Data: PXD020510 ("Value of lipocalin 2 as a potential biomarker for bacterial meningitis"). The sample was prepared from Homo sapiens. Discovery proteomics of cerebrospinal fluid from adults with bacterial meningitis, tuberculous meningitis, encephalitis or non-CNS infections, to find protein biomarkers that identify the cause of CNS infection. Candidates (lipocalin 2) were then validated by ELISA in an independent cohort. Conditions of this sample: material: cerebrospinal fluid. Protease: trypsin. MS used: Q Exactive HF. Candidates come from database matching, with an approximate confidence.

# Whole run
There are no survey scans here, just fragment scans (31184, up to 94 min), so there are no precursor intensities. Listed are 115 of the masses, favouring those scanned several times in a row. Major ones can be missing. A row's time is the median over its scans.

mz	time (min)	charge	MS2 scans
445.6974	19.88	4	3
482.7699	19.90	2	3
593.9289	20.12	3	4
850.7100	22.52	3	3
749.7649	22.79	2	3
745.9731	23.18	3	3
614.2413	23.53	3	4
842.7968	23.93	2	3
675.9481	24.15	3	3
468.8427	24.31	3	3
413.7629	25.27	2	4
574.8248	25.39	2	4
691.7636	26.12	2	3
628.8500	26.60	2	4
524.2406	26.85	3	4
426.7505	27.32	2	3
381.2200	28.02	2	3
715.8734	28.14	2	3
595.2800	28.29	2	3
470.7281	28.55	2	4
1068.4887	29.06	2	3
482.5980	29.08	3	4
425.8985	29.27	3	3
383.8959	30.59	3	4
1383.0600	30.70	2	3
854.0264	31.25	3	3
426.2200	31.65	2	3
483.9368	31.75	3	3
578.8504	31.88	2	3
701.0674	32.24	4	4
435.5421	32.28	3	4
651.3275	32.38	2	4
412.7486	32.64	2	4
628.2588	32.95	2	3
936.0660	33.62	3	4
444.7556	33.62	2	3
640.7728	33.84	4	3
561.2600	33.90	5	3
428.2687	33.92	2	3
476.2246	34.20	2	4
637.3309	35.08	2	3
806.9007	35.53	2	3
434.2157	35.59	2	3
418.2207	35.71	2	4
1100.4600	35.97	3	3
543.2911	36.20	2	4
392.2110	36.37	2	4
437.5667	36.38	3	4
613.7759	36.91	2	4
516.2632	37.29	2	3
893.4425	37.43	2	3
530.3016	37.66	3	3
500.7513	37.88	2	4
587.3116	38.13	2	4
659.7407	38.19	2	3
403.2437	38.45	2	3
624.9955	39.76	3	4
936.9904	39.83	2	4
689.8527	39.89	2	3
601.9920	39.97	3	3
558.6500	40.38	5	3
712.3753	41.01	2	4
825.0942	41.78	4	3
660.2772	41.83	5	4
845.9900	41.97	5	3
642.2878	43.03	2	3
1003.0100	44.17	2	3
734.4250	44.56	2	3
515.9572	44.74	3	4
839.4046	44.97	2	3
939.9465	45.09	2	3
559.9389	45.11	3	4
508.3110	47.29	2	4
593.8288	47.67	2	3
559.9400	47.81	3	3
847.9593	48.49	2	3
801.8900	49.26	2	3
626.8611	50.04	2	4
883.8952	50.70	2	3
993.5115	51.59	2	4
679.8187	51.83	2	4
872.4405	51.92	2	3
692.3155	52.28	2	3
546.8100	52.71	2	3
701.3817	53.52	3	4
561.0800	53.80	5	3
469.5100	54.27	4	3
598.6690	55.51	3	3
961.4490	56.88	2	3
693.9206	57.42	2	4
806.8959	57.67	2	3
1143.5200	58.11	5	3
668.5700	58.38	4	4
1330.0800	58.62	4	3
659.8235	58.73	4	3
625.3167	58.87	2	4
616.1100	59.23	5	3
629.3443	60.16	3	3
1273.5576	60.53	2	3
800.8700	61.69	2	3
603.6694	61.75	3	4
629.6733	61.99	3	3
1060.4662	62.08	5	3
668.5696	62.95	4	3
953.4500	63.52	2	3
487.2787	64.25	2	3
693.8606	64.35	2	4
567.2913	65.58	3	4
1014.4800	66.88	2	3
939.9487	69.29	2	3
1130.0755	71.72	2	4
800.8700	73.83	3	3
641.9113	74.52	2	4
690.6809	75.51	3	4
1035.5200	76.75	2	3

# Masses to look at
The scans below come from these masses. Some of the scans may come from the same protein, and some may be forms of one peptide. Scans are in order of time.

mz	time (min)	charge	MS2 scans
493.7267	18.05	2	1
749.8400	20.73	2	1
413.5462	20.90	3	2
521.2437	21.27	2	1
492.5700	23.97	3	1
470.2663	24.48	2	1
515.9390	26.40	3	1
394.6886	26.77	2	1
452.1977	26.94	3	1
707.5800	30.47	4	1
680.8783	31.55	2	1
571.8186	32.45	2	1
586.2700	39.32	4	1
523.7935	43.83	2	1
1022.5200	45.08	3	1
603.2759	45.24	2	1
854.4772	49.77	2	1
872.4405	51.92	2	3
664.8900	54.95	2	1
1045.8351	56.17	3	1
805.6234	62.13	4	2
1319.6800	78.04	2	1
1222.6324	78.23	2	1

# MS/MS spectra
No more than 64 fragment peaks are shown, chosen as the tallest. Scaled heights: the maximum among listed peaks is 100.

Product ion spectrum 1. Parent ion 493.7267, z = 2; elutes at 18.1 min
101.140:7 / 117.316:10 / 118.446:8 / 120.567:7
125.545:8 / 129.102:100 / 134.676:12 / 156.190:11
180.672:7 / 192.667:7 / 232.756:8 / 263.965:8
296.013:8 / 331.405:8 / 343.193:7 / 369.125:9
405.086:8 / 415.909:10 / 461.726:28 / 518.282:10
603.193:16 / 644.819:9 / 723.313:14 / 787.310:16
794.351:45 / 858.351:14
Explained peaks: 369.125 (y2 +C[+119.0041]K), 603.193 (y4 +SM[+15.9949]), 787.310 (y6 +AL), 858.351 (y7 +A), 129.102 (y1-H2O), 723.313 (y6-CH4SO), 794.351 (y7-CH4SO), 461.726 (p-CH4SO^2)
Possible peptides:
#1 KAALSM[+15.9949]C[+119.0041]K (0.40)
Protein: Prostaglandin-H2 D-isomerase (PTGDS, P41222), if the peptide is right

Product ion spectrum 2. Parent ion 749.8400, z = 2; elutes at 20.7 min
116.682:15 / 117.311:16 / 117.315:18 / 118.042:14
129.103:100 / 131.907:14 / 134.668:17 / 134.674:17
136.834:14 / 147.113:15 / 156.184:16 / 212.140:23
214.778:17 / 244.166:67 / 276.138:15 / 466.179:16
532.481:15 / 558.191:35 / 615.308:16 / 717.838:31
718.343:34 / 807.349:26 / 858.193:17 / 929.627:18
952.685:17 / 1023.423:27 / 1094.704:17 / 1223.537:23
Explained peaks: 147.113 (y1 +K), 244.166 (y2 +P), 466.179 (y3 +C[+119.0041]), 807.349 (y6 +QVN), 1023.423 (y8 +TD), 1223.537 (y10 +TV), 276.138 (b2 +KM[+15.9949]), 129.103 (y1-H2O), 212.140 (b2-CH4SO), 717.838 (p-CH4SO^2), 718.343 (p-CH4SO^2 iso1)
Possible peptides:
#1 KM[+15.9949]TVTDQVNC[+119.0041]PK (0.40)
Protein: Apolipoprotein D (APOD, P05090), if the peptide is right

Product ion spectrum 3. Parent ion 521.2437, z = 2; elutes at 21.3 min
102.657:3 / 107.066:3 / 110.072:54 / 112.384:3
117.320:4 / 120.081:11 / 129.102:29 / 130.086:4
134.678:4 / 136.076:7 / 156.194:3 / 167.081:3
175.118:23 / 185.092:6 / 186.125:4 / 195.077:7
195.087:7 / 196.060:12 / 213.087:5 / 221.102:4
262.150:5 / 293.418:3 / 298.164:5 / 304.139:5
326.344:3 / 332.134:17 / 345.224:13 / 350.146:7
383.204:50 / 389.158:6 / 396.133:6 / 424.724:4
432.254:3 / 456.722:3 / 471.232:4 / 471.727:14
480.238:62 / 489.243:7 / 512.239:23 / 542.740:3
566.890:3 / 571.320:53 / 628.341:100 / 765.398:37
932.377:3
Explained peaks: 175.118 (y1 +R), 345.224 (y3 +GL), 571.320 (y5 +PE), 628.341 (y6 +G), 765.398 (y7 +H), 383.204 (y7^2), 456.722 (y8^2 +M[+15.9949]), 424.724 (y8-CH4SO^2), 213.087 (b2-CH4SO), 350.146 (b3-CH4SO), 396.133 (b3-H2O), 489.243 (p-CH4SO^2), 512.239 (p-H2O^2), 195.087 (internal HG), 110.072 (H immonium)
Possible peptides:
#1 EM[+15.9949]HGPEGLR (0.99)
Protein: Alpha-2-macroglobulin (A2M, P01023)

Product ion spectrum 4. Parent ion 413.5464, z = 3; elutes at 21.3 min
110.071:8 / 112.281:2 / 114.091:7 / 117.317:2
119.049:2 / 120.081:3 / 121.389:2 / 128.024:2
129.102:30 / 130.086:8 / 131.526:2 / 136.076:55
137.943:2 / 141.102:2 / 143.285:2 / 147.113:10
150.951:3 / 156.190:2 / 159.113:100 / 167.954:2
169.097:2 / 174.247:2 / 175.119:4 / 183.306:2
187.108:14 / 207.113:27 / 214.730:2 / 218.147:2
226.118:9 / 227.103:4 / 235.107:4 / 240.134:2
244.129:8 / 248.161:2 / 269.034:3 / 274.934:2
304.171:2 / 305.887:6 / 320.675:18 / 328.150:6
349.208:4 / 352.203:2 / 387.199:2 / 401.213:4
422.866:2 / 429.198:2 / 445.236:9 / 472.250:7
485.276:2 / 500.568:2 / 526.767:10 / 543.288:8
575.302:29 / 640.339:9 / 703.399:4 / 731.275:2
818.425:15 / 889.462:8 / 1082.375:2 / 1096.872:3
Explained peaks: 147.113 (y1 +K), 248.161 (y2 +T), 349.208 (y3 +T), 575.302 (y5 +PE), 703.399 (y6 +K), 352.203 (y6^2), 818.425 (y7 +D), 889.462 (y8 +A), 445.236 (y8^2), 526.767 (y9^2 +Y), 187.108 (b2 +SV), 129.102 (y1-H2O), 130.086 (y1-NH3), 169.097 (b2-H2O), 159.113 (a2), 207.113 (internal YA-CO), 227.103 (internal PE), 235.107 (internal YA), 244.129 (internal DK), 328.150 (internal PET), 429.198 (internal PETT), 136.076 (Y immonium)
Possible peptides:
#1 SVYADKPETTK (0.99)
Protein: Alpha-1-acid glycoprotein 1 (ORM1, P02763)

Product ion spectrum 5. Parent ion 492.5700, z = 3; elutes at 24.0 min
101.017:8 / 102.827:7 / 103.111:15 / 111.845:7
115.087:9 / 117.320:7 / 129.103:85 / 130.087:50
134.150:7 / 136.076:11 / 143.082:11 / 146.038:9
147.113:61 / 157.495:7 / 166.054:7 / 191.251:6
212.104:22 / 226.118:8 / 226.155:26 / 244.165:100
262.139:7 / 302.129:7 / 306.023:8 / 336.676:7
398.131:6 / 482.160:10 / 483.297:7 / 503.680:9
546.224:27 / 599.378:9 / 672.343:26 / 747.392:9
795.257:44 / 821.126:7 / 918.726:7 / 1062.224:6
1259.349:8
Explained peaks: no ion series assigned
Possible peptides: unknown

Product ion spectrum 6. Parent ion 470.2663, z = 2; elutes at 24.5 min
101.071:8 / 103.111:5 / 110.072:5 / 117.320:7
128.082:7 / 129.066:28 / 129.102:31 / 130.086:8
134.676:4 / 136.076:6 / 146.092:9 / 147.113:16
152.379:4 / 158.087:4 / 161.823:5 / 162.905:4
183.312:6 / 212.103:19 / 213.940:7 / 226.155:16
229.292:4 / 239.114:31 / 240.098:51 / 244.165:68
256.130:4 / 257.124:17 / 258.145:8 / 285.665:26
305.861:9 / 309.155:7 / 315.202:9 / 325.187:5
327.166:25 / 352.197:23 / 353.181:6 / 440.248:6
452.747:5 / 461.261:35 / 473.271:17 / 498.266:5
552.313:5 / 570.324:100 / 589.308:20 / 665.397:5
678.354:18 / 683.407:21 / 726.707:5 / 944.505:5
Explained peaks: 147.113 (y1 +K), 244.165 (y2 +P), 315.202 (y3 +A), 473.271 (y5 +GT), 570.324 (y6 +P), 285.665 (y6^2), 683.407 (y7 +L), 257.124 (b2 +QQ), 129.102 (y1-H2O), 130.086 (y1-NH3), 226.155 (y2-H2O), 552.313 (y6-H2O), 665.397 (y7-H2O), 239.114 (b2-H2O), 240.098 (b2-NH3), 352.197 (b3-H2O), 353.181 (b3-NH3), 678.354 (b7-H2O), 101.071 (a1), 461.261 (p-H2O^2), 256.130 (internal PGT), 327.166 (internal PGTA)
Possible peptides:
#1 QQLPGTAPK (0.99)
Protein: Immunoglobulin lambda variable 1-51 (IGLV1-51, P01701) (or a close relative)

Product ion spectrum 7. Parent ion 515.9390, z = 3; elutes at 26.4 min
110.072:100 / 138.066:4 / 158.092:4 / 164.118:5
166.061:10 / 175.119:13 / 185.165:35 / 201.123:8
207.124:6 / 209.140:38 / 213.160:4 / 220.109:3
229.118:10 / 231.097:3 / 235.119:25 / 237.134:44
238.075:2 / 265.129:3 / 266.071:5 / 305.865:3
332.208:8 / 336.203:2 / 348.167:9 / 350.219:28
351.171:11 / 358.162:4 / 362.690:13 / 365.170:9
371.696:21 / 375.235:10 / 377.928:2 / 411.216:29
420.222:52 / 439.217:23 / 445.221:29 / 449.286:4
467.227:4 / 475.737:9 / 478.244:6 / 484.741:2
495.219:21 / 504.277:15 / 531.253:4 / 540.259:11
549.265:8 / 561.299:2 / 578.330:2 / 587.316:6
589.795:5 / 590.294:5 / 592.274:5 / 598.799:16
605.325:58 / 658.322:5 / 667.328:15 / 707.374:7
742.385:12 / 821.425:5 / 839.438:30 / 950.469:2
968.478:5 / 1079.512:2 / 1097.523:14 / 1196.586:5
Explained peaks: 175.119 (y1 +R), 375.235 (y3 +TV), 504.277 (y4 +E), 605.325 (y5 +T), 742.385 (y6 +H), 371.696 (y6^2), 839.438 (y7 +P), 420.222 (y7^2), 968.478 (y8 +E), 484.741 (y8^2), 1097.523 (y9 +E), 549.265 (y9^2), 1196.586 (y10 +V), 598.799 (y10^2), 667.328 (y11^2 +H), 445.221 (y11^3), 478.244 (y12^3 +V), 213.160 (b2 +LV), 350.219 (b3 +H), 449.286 (b4 +V), 578.330 (b5 +E), 707.374 (b6 +E), 158.092 (y1-NH3), 587.316 (y5-H2O), 362.690 (y6-H2O^2), 821.425 (y7-H2O), 411.216 (y7-H2O^2), 950.469 (y8-H2O), 475.737 (y8-H2O^2), 1079.512 (y9-H2O), 540.259 (y9-H2O^2), 589.795 (y10-H2O^2), 658.322 (y11-H2O^2), 332.208 (b3-H2O), 185.165 (a2), 201.123 (internal TV), 207.124 (internal PH-CO), 209.140 (internal VH-CO), 229.118 (internal VE), 231.097 (internal TE), 235.119 (internal PH), 237.134 (internal VH), 336.203 (internal VHV), 358.162 (internal VEE), 495.219 (internal HVEE), 110.072 (H immonium), 590.294 (y10-H2O^2 iso1)
Possible peptides:
#1 LVHVEEPHTETVR (0.99)
Protein: Alpha-2-macroglobulin (A2M, P01023)

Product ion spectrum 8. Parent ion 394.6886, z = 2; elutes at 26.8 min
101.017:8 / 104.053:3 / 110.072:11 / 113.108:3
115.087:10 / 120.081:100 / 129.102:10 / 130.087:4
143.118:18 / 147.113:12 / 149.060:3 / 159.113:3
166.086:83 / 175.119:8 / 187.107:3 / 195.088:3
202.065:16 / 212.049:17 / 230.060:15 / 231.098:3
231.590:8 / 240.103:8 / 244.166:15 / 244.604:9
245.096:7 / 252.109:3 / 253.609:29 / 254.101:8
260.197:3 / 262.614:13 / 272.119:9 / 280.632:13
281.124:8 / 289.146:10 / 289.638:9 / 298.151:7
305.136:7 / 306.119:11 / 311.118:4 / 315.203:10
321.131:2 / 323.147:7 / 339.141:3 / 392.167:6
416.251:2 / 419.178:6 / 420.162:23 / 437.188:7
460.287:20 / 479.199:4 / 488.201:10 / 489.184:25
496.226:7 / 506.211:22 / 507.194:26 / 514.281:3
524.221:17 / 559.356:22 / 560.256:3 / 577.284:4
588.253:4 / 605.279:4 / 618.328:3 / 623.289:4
Explained peaks: 166.086 (y1 +F), 323.147 (b3 +QGH), 437.188 (b4 +N), 524.221 (b5 +S), 262.614 (b5^2), 623.289 (b6 +V), 305.136 (b3-H2O), 306.119 (b3-NH3), 419.178 (b4-H2O), 420.162 (b4-NH3), 506.211 (b5-H2O), 507.194 (b5-NH3), 253.609 (b5-H2O^2), 254.101 (b5-NH3^2), 605.279 (b6-H2O), 496.226 (a5), 159.113 (internal SV-CO), 187.107 (internal SV), 195.088 (internal GH), 252.109 (internal HN), 321.131 (internal HNS-H2O), 339.141 (internal HNS), 110.072 (H immonium), 120.081 (F immonium)
Possible peptides:
#1 QGHNSVF (0.90)
Protein: Hemopexin (HPX, P02790)

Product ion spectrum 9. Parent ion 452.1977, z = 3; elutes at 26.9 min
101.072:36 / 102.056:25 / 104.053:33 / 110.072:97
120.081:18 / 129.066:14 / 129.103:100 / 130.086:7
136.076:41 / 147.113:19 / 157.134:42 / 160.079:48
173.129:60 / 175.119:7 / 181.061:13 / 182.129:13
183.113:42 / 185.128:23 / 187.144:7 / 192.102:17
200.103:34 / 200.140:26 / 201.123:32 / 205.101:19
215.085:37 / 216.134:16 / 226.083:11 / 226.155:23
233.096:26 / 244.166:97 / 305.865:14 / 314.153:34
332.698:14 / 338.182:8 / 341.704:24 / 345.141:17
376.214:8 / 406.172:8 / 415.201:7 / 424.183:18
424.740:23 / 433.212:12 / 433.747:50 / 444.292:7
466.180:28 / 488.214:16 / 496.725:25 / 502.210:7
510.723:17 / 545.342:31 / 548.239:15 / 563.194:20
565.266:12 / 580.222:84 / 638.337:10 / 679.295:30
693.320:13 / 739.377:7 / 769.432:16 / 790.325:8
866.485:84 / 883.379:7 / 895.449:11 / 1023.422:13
Explained peaks: 147.113 (y1 +K), 244.166 (y2 +P), 466.180 (y3 +C[+119.0041]), 580.222 (y4 +N), 679.295 (y5 +V), 1023.422 (y8 +TDQ), 233.096 (b2 +MT), 433.212 (b4 +VT), 548.239 (b5 +D), 129.103 (y1-H2O), 130.086 (y1-NH3), 226.155 (y2-H2O), 563.194 (y4-NH3), 790.325 (y6-NH3), 215.085 (b2-H2O), 314.153 (b3-H2O), 415.201 (b4-H2O), 205.101 (a2), 345.141 (internal TDQ), 101.072 (Q immonium), 104.053 (M immonium)
Possible peptides:
#1 MTVTDQVNC[+119.0041]PK (0.40)
Protein: Apolipoprotein D (APOD, P05090), if the peptide is right

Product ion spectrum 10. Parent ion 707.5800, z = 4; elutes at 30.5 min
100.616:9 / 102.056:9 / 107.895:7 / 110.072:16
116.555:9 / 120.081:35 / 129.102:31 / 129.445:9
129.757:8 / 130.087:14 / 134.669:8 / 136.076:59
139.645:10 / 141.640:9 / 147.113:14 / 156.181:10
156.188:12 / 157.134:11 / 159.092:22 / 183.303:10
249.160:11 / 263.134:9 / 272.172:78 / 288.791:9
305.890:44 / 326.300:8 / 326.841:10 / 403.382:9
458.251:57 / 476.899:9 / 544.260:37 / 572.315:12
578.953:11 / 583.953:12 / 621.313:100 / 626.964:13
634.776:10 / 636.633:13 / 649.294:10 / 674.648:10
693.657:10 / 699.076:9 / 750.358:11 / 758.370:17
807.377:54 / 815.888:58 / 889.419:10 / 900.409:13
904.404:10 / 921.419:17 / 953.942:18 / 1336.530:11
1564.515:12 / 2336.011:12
Explained peaks: no ion series assigned
Possible peptides: no reliable match

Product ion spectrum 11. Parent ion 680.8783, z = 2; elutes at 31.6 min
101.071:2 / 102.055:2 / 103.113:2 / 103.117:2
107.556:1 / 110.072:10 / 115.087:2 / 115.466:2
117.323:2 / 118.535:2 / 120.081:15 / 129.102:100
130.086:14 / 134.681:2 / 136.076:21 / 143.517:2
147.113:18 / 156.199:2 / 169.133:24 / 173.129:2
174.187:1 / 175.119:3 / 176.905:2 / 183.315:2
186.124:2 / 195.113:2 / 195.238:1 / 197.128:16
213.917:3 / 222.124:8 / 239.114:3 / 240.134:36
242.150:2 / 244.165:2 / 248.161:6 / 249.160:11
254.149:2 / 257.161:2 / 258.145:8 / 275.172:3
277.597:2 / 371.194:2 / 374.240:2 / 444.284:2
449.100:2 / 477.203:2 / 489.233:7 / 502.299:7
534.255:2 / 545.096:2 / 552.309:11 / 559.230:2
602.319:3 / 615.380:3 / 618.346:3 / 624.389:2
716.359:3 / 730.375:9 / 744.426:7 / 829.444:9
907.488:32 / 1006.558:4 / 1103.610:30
Explained peaks: 147.113 (y1 +K), 275.172 (y2 +Q), 374.240 (y3 +V), 502.299 (y4 +Q), 615.380 (y5 +L), 744.426 (y6 +E), 907.488 (y7 +Y), 1006.558 (y8 +V), 1103.610 (y9 +P), 552.309 (y9^2), 258.145 (b2 +EK), 129.102 (y1-H2O), 130.086 (y1-NH3), 257.161 (y2-H2O), 240.134 (b2-H2O), 102.055 (a1), 169.133 (internal PV-CO), 197.128 (internal PV), 242.150 (internal LQ), 371.194 (internal ELQ), 489.233 (internal PVYE), 534.255 (internal YELQ), 602.319 (internal PVYEL), 730.375 (internal PVYELQ), 101.071 (Q immonium), 136.076 (Y immonium)
Possible peptides:
#1 EKPVYELQVQK (0.99)
Protein: Sialic acid-binding Ig-like lectin 5 (SIGLEC5, O15389) (or a close relative)

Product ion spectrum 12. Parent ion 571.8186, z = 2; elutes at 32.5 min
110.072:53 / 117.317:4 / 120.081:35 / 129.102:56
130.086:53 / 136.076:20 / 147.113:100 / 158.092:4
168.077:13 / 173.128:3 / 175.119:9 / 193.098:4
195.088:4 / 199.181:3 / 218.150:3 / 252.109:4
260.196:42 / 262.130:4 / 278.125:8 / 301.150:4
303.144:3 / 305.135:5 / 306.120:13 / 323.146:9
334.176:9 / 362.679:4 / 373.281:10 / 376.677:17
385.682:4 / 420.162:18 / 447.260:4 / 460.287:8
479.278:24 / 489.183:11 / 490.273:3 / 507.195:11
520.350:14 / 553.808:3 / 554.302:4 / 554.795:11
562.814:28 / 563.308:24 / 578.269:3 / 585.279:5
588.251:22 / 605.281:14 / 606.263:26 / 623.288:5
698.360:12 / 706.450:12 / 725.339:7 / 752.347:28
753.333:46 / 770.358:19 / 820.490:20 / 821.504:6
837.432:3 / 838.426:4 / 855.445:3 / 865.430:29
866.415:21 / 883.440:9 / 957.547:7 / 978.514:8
Compared with scan 8, this peptide measures about 354.26 Da heavier. Recurring here: scan 8's b3 and b6. Shifted by that mass: that scan's y1 to 520.350 (y4 here).
Explained peaks: 147.113 (y1 +K), 260.196 (y2 +I), 373.281 (y3 +L), 520.350 (y4 +F), 706.450 (y6 +SV), 820.490 (y7 +N), 957.547 (y8 +H), 479.278 (y8^2), 323.146 (b3 +QGH), 623.288 (b6 +NSV), 770.358 (b7 +F), 385.682 (b7^2), 883.440 (b8 +L), 129.102 (y1-H2O), 130.086 (y1-NH3), 168.077 (b2-H2O), 305.135 (b3-H2O), 306.120 (b3-NH3), 420.162 (b4-NH3), 507.195 (b5-NH3), 605.281 (b6-H2O), 606.263 (b6-NH3), 303.144 (b6-H2O^2), 752.347 (b7-H2O), 753.333 (b7-NH3), 376.677 (b7-H2O^2), 865.430 (b8-H2O), 866.415 (b8-NH3), 978.514 (b9-H2O), 158.092 (a2), 855.445 (a8), 562.814 (p-H2O^2), 563.308 (p-NH3^2), 195.088 (internal GH), 252.109 (internal HN), 301.150 (internal NSV), 334.176 (internal SVF), 447.260 (internal SVFL), 110.072 (H immonium), 120.081 (F immonium)
Possible peptides:
#1 QGHNSVFLIK (0.99)
Protein: Hemopexin (HPX, P02790)

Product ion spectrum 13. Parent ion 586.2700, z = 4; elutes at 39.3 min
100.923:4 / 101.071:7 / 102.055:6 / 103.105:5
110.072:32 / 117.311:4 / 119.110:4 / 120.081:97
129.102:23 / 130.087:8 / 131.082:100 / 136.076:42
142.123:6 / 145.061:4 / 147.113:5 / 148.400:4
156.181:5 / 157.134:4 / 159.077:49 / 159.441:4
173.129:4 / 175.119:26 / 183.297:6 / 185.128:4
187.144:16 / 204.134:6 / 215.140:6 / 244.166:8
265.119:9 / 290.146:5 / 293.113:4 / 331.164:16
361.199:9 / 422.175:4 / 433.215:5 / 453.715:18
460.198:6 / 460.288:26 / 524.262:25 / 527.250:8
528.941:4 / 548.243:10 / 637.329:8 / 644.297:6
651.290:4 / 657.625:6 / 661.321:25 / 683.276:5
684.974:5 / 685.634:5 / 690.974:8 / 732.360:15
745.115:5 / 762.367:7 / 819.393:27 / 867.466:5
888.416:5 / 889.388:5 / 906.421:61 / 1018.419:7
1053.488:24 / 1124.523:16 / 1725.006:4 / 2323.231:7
Explained peaks: 175.119 (y1 +R), 361.199 (y2 +W), 524.262 (y3 +Y), 661.321 (y4 +H), 331.164 (y4^2), 762.367 (y5 +T), 819.393 (y6 +G), 906.421 (y7 +S), 453.715 (y7^2), 1053.488 (y8 +F), 527.250 (y8^2), 1124.523 (y9 +A), 644.297 (y10^2 +Y), 690.974 (y18^3), 159.077 (b2 +SA), 888.416 (y7-H2O), 889.388 (y7-NH3), 131.082 (a2), 244.166 (a3), 145.061 (internal SG), 157.134 (internal AL-CO), 185.128 (internal AL), 187.144 (internal LT-CO), 215.140 (internal LT), 265.119 (internal TY), 110.072 (H immonium), 120.081 (F immonium), 136.076 (Y immonium)
Possible peptides:
#1 SALTSDNHGATYAFSGTHYWR (0.99)
Protein: Hemopexin (HPX, P02790)

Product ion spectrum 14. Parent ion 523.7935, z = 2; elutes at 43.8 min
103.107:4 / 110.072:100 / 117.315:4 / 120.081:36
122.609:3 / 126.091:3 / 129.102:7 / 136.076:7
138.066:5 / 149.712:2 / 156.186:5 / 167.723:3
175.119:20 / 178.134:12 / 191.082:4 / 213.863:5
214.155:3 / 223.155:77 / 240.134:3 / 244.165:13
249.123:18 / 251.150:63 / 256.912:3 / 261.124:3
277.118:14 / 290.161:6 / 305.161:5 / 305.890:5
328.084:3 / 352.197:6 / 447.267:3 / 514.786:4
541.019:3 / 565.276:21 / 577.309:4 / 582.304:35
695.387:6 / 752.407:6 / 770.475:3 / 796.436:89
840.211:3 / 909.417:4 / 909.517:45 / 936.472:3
Explained peaks: 175.119 (y1 +R), 582.304 (y4 +PYF), 695.387 (y5 +I), 796.436 (y6 +T), 909.517 (y7 +L), 251.150 (b2 +HL), 352.197 (b3 +T), 305.161 (y2-NH3), 565.276 (y4-NH3), 447.267 (b4-H2O), 223.155 (a2), 514.786 (p-H2O^2), 261.124 (internal PY), 110.072 (H immonium), 120.081 (F immonium), 136.076 (Y immonium)
Possible peptides:
#1 HLTIPYFR (0.99)
Protein: Alpha-1-antichymotrypsin (SERPINA3, P01011)

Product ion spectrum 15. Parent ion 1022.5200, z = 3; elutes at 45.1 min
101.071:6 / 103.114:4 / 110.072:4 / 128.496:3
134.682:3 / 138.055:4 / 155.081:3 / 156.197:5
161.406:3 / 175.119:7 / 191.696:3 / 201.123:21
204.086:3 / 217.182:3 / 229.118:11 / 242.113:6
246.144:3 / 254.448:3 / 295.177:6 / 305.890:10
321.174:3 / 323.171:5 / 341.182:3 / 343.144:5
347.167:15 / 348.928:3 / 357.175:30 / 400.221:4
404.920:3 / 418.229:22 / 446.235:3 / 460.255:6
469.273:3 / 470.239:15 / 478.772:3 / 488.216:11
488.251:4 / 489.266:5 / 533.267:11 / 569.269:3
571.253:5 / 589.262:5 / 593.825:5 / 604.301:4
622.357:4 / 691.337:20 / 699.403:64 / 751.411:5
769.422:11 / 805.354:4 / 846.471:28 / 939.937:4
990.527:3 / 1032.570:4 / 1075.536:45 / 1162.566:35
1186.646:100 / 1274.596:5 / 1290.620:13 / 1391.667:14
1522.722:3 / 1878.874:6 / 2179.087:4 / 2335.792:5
Explained peaks: 175.119 (y1 +R), 347.167 (y3 +GD), 446.235 (y4 +V), 533.267 (y5 +S), 604.301 (y6 +A), 691.337 (y7 +S), 1075.536 (y11), 1162.566 (y12 +S), 1290.620 (y13 +Q), 1391.667 (y14 +T), 1522.722 (y15 +M), 1878.874 (y18 +DIQ), 939.937 (y18^2), 357.175 (internal DIQ), 488.216 (internal DIQM), 101.071 (Q immonium)
Possible peptides:
#1 LLLLCFPGARCDIQMTQSPSSLSASVGDR (0.90)
Protein: Immunoglobulin kappa variable 1D-16 (IGKV1D-16, P01601) (or a close relative)

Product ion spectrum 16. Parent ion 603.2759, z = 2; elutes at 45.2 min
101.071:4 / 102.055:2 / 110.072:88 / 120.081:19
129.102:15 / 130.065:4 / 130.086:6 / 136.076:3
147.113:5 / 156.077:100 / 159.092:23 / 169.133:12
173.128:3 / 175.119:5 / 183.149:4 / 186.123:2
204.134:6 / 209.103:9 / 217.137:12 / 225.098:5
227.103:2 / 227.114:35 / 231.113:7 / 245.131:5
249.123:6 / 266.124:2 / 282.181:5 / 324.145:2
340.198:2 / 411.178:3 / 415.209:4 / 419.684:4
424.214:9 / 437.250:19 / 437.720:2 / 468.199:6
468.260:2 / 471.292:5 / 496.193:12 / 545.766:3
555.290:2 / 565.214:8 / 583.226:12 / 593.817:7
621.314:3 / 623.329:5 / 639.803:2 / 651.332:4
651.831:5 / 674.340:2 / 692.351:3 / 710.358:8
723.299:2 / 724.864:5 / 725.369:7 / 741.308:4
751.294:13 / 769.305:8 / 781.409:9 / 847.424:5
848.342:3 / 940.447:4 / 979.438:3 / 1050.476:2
Explained peaks: 156.077 (y1 +H), 227.114 (y2 +A), 340.198 (y3 +I), 437.250 (y4 +P), 623.329 (y5 +W), 710.358 (y6 +S), 847.424 (y7 +H), 424.214 (y7^2), 545.766 (y9^2 +GW), 496.193 (b4), 583.226 (b5 +S), 769.305 (b6 +W), 979.438 (b8 +PI), 1050.476 (b9 +A), 209.103 (y2-H2O), 692.351 (y6-H2O), 415.209 (y7-H2O^2), 565.214 (b5-H2O), 751.294 (b6-H2O), 848.342 (b7-H2O), 468.199 (a4), 741.308 (a6), 225.098 (internal HS), 282.181 (internal PIA), 324.145 (internal WH), 411.178 (internal WHS), 468.260 (internal WPIA), 110.072 (H immonium), 159.092 (W immonium)
Possible peptides:
#1 DGWHSWPIAH (0.99)
Protein: Hemopexin (HPX, P02790)

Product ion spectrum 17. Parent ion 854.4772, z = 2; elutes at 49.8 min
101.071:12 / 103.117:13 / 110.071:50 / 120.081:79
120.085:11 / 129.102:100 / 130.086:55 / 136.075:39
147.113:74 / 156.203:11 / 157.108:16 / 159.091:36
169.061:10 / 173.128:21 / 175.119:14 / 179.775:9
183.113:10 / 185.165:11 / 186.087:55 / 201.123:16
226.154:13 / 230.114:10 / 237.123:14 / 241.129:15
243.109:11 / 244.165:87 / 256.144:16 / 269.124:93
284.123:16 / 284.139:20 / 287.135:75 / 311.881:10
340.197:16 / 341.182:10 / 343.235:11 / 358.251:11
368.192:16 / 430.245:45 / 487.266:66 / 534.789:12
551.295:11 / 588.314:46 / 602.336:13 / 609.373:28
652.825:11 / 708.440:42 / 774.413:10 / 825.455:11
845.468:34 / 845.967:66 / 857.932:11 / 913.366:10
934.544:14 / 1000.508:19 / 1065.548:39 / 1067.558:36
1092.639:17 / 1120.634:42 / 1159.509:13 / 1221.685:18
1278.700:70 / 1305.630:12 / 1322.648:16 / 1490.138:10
Explained peaks: 147.113 (y1 +K), 430.245 (y3 +PW), 487.266 (y4 +G), 588.314 (y5 +T), 774.413 (y7 +SV), 1000.508 (y9 +PE), 609.373 (b5), 708.440 (b6 +V), 1120.634 (b10), 1221.685 (b11 +T), 1278.700 (b12 +G), 129.102 (y1-H2O), 130.086 (y1-NH3), 602.336 (b11-H2O^2), 1092.639 (a10), 845.468 (p-H2O^2), 845.967 (p-NH3^2), 159.091 (W immonium)
Possible peptides:
#1 RPILEVPESVTGPWK (0.99)
Protein: V-set and immunoglobulin domain-containing protein 4 (VSIG4, Q9Y279)

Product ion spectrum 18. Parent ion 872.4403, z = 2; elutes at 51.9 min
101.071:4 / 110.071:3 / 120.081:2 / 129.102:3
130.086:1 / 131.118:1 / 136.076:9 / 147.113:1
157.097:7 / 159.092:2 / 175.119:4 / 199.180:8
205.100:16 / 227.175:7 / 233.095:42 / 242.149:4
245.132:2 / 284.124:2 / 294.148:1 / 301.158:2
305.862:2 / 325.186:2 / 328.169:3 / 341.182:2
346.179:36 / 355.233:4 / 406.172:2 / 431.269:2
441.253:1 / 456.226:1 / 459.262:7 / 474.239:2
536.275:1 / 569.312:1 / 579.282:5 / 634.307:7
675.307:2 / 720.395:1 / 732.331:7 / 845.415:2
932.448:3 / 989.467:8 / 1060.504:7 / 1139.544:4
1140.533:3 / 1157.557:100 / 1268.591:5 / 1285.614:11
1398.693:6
Explained peaks: 175.119 (y1 +R), 675.307 (y5), 732.331 (y6 +G), 845.415 (y7 +L), 932.448 (y8 +S), 989.467 (y9 +G), 1060.504 (y10 +A), 1157.557 (y11 +P), 579.282 (y11^2), 1285.614 (y12 +Q), 1398.693 (y13 +L), 233.095 (b2 +TM), 346.179 (b3 +L), 459.262 (b4 +L), 1139.544 (y11-H2O), 1140.533 (y11-NH3), 1268.591 (y12-NH3), 634.307 (y12-H2O^2), 328.169 (b3-H2O), 441.253 (b4-H2O), 569.312 (b5-H2O), 205.100 (a2), 431.269 (a4), 199.180 (internal LL-CO), 227.175 (internal LL), 242.149 (internal LQ), 245.132 (internal ML), 355.233 (internal LLQ), 101.071 (Q immonium), 136.076 (Y immonium)
Possible peptides:
#1 TMLLQPAGSLGSYSYR (0.99)
Protein: Prostaglandin-H2 D-isomerase (PTGDS, P41222)

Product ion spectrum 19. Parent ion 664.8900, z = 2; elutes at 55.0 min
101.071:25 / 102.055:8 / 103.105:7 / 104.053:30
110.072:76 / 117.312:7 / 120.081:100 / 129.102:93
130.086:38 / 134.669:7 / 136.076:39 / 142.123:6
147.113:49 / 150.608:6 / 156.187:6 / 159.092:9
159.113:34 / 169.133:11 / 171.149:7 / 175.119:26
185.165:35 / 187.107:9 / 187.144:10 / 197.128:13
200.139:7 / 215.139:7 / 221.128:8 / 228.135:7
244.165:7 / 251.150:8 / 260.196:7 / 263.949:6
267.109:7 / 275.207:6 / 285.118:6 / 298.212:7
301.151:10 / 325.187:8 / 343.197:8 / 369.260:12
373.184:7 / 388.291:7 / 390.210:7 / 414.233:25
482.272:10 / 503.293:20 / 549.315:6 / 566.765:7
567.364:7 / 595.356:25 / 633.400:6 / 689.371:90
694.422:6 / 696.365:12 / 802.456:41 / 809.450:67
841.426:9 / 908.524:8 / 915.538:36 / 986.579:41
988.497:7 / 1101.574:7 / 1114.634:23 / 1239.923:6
Explained peaks: 175.119 (y1 +R), 390.210 (y3 +SQ), 503.293 (y4 +L), 689.371 (y5 +W), 802.456 (y6 +I), 915.538 (y7 +L), 986.579 (y8 +A), 1114.634 (y9 +Q), 215.139 (b2 +IT), 343.197 (b3 +Q), 414.233 (b4 +A), 373.184 (y3-NH3), 197.128 (b2-H2O), 325.187 (b3-H2O), 809.450 (b7-NH3), 187.144 (a2), 298.212 (internal ALI), 301.151 (internal TQA), 101.071 (Q immonium), 159.092 (W immonium)
Possible peptides:
#1 ITQALIWLSQR (0.99)
Protein: Alpha-2-macroglobulin (A2M, P01023)

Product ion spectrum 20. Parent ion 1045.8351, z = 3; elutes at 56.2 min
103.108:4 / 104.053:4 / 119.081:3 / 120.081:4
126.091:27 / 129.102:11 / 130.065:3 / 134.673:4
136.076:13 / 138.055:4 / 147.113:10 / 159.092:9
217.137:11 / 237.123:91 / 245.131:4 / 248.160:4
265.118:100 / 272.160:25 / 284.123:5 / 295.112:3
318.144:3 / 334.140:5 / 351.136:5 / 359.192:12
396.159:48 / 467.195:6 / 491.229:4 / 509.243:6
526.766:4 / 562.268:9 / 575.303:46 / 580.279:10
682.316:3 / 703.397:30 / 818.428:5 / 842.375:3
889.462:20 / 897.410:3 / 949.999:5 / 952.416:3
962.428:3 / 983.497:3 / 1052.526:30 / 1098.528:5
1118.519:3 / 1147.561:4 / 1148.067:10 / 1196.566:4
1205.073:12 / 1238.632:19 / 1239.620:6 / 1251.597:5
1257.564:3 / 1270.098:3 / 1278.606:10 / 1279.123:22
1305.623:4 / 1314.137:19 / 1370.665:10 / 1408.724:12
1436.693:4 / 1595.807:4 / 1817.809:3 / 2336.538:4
Against scan 4, the neutral mass is about 1896.87 Da heavier. The peaks in common include that scan's y1, y2, y5, y6, y7, y8 and y9^2.
Explained peaks: 147.113 (y1 +K), 248.160 (y2 +T), 575.303 (y5 +PET), 703.397 (y6 +K), 818.428 (y7 +D), 889.462 (y8 +A), 1052.526 (y9 +Y), 526.766 (y9^2), 1238.632 (y11 +SV), 1408.724 (y13 +GL), 983.497 (y17^2), 1147.561 (y20^2 +VND), 1205.073 (y21^2 +D), 1278.606 (y22^2 +F), 1314.137 (y23^2 +A), 1370.665 (y24^2 +L), 265.118 (b2 +TY), 396.159 (b3 +M), 509.243 (b4 +L), 580.279 (b5 +A), 842.375 (b7 +FD), 129.102 (y1-H2O), 1196.566 (y21-NH3^2), 1270.098 (y22-NH3^2), 1305.623 (y23-NH3^2), 491.229 (b4-H2O), 562.268 (b5-H2O), 237.123 (a2), 217.137 (internal ML-CO), 245.131 (internal ML), 295.112 (internal YM), 334.140 (internal AFD), 104.053 (M immonium), 120.081 (F immonium), 136.076 (Y immonium), 159.092 (W immonium), 1148.067 (y20^2 iso1)
Possible peptides:
#1 TYMLAFDVNDEKNWGLSVYADKPETTK (0.99)
Protein: Alpha-1-acid glycoprotein 1 (ORM1, P02763)

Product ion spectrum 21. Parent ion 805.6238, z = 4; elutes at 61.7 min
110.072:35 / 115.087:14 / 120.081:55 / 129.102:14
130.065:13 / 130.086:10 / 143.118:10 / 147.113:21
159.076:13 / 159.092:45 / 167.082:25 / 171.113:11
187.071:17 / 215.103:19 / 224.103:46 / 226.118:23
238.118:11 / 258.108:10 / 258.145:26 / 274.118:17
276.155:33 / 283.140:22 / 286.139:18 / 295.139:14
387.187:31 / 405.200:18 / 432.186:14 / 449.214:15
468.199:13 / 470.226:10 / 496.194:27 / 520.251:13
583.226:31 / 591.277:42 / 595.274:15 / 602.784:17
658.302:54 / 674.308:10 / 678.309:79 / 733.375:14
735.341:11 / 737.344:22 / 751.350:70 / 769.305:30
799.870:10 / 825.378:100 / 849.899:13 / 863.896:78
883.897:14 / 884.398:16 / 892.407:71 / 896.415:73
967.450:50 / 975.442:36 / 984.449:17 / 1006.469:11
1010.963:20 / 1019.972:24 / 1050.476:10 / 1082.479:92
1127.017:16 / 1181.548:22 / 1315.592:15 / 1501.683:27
Relative to scan 16, the neutral mass is about 2013.93 Da heavier. Shared peaks include scan 16's b4, b5, b6 and b9.
Explained peaks: 147.113 (y1 +K), 276.155 (y2 +E), 405.200 (y3 +E), 591.277 (y4 +W), 678.309 (y5 +S), 825.378 (y6 +F), 896.415 (y7 +A), 967.450 (y8 +A), 1082.479 (y9 +D), 1181.548 (y10 +V), 496.194 (b4), 583.226 (b5 +S), 769.305 (b6 +W), 1050.476 (b9 +PIA), 1315.592 (b11 +HQ), 658.302 (b11^2), 1501.683 (b12 +W), 799.870 (b13^2 +P), 863.896 (b14^2 +Q), 892.407 (b15^2 +G), 595.274 (b15^3), 984.449 (b17^2 +PS), 1019.972 (b18^2 +A), 1127.017 (b20^2 +VD), 129.102 (y1-H2O), 130.086 (y1-NH3), 258.145 (y2-H2O), 387.187 (y3-H2O), 883.897 (b15-NH3^2), 975.442 (b17-H2O^2), 1010.963 (b18-H2O^2), 468.199 (a4), 143.118 (internal AV-CO), 159.076 (internal SA), 171.113 (internal AV), 187.071 (internal DA), 215.103 (internal VD), 226.118 (internal PQ), 258.108 (internal DAA), 274.118 (internal SW), 283.140 (internal PQG), 286.139 (internal AVD), 470.226 (internal PSAVD), 733.375 (internal PIAHQW), 110.072 (H immonium), 120.081 (F immonium), 159.092 (W immonium), 884.398 (b15-NH3^2 iso1)
Possible peptides:
#1 DGWHSWPIAHQWPQGPSAVDAAFSWEEK (0.99)
Protein: Hemopexin (HPX, P02790)

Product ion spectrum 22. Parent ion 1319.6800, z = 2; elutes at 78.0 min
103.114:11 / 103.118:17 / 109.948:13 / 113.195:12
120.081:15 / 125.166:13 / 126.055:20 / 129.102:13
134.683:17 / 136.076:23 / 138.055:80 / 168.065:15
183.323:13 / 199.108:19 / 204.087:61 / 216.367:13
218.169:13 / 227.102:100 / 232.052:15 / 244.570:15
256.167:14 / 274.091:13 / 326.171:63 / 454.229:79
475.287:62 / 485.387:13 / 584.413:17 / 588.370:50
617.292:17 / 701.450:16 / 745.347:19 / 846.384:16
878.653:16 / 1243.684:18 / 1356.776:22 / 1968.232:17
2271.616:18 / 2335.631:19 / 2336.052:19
Explained peaks: 475.287 (y4), 588.370 (y5 +L), 701.450 (y6 +I), 1243.684 (y11), 1356.776 (y12 +L), 129.102 (y1-H2O), 136.076 (Y immonium)
Possible peptides:
#1 YEPEVQYQMILNGEEIILSLQK picked at isotope +1 (0.55)
Protein: ADAM DEC1 (ADAMDEC1, O15204), if the peptide is right

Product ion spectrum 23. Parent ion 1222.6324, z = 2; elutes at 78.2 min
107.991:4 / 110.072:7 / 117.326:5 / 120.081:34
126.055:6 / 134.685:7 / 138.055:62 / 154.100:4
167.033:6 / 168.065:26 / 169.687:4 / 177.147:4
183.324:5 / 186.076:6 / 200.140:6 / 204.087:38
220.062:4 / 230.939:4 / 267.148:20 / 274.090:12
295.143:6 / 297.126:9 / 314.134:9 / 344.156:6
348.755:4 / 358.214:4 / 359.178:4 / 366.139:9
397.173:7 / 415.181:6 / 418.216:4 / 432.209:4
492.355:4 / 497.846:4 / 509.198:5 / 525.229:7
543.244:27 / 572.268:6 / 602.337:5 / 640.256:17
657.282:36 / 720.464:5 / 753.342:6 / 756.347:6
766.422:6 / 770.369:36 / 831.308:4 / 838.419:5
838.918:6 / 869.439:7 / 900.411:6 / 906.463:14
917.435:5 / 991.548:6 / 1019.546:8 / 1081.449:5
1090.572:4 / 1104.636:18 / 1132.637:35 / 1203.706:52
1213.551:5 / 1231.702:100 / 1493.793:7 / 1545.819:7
Explained peaks: 297.126 (y2 +FM), 1213.551 (y10), 418.216 (b3 +FNR), 906.463 (b7), 1019.546 (b8 +I), 1132.637 (b9 +I), 1231.702 (b10 +V), 991.548 (a8), 1104.636 (a9), 1203.706 (a10), 314.134 (internal PTD), 344.156 (internal TQN), 358.214 (internal PFL), 415.181 (internal PTDT), 602.337 (internal PFLMI), 657.282 (internal PTDTQN), 120.081 (F immonium)
Possible peptides:
#1 FNRPFLMIIVPTDTQNIFFM (0.85)
Protein: Alpha-1-antichymotrypsin (SERPINA3, P01011)

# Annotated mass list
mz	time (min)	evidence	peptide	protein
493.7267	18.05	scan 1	KAALSM[+15.9949]C[+119.0041]K (only a guess)	PTGDS, if the peptide is right
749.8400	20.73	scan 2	KM[+15.9949]TVTDQVNC[+119.0041]PK (only a guess)	APOD, if the peptide is right
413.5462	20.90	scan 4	SVYADKPETTK	ORM1
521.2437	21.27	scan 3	EM[+15.9949]HGPEGLR	A2M
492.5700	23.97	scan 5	not assigned	-
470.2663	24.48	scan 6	QQLPGTAPK	IGLV1-51 (or a close relative)
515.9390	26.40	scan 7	LVHVEEPHTETVR	A2M
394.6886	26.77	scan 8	QGHNSVF	HPX
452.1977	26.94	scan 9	MTVTDQVNC[+119.0041]PK (only a guess)	APOD, if the peptide is right
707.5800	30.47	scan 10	not assigned	-
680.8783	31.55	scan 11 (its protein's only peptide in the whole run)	EKPVYELQVQK	SIGLEC5 (or a close relative) (rests on one peptide)
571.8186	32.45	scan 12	QGHNSVFLIK	HPX
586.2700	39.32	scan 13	SALTSDNHGATYAFSGTHYWR	HPX
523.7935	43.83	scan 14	HLTIPYFR	SERPINA3
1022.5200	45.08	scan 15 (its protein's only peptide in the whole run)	LLLLCFPGARCDIQMTQSPSSLSASVGDR	IGKV1D-16 (or a close relative) (rests on one peptide)
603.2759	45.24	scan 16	DGWHSWPIAH	HPX
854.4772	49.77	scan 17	RPILEVPESVTGPWK	VSIG4
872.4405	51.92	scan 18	TMLLQPAGSLGSYSYR	PTGDS
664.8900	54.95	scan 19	ITQALIWLSQR	A2M
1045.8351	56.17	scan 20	TYMLAFDVNDEKNWGLSVYADKPETTK	ORM1
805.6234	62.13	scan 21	DGWHSWPIAHQWPQGPSAVDAAFSWEEK	HPX
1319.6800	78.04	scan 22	YEPEVQYQMILNGEEIILSLQK picked at isotope +1 (uncertain)	ADAMDEC1, if the peptide is right
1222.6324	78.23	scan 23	FNRPFLMIIVPTDTQNIFFM	SERPINA3

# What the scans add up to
- Scans 3, 7 and 19: 3 peptides of Alpha-2-macroglobulin (A2M, P01023). These scans cover residues 696-704, 720-732 and 1063-1073 of its 1474 residues.
- Scans 4 and 20: 2 peptides of Alpha-1-acid glycoprotein 1 (ORM1, P02763). These scans cover residues 127-153 of its 201 residues.
- Scans 8, 12, 13, 16 and 21: 5 peptides of Hemopexin (HPX, P02790). These scans cover residues 103-112, 264-284 and 290-317 of its 462 residues.
- Scans 14 and 23: 2 peptides of Alpha-1-antichymotrypsin (SERPINA3, P01011). These scans cover residues 248-255 and 395-414 of its 423 residues.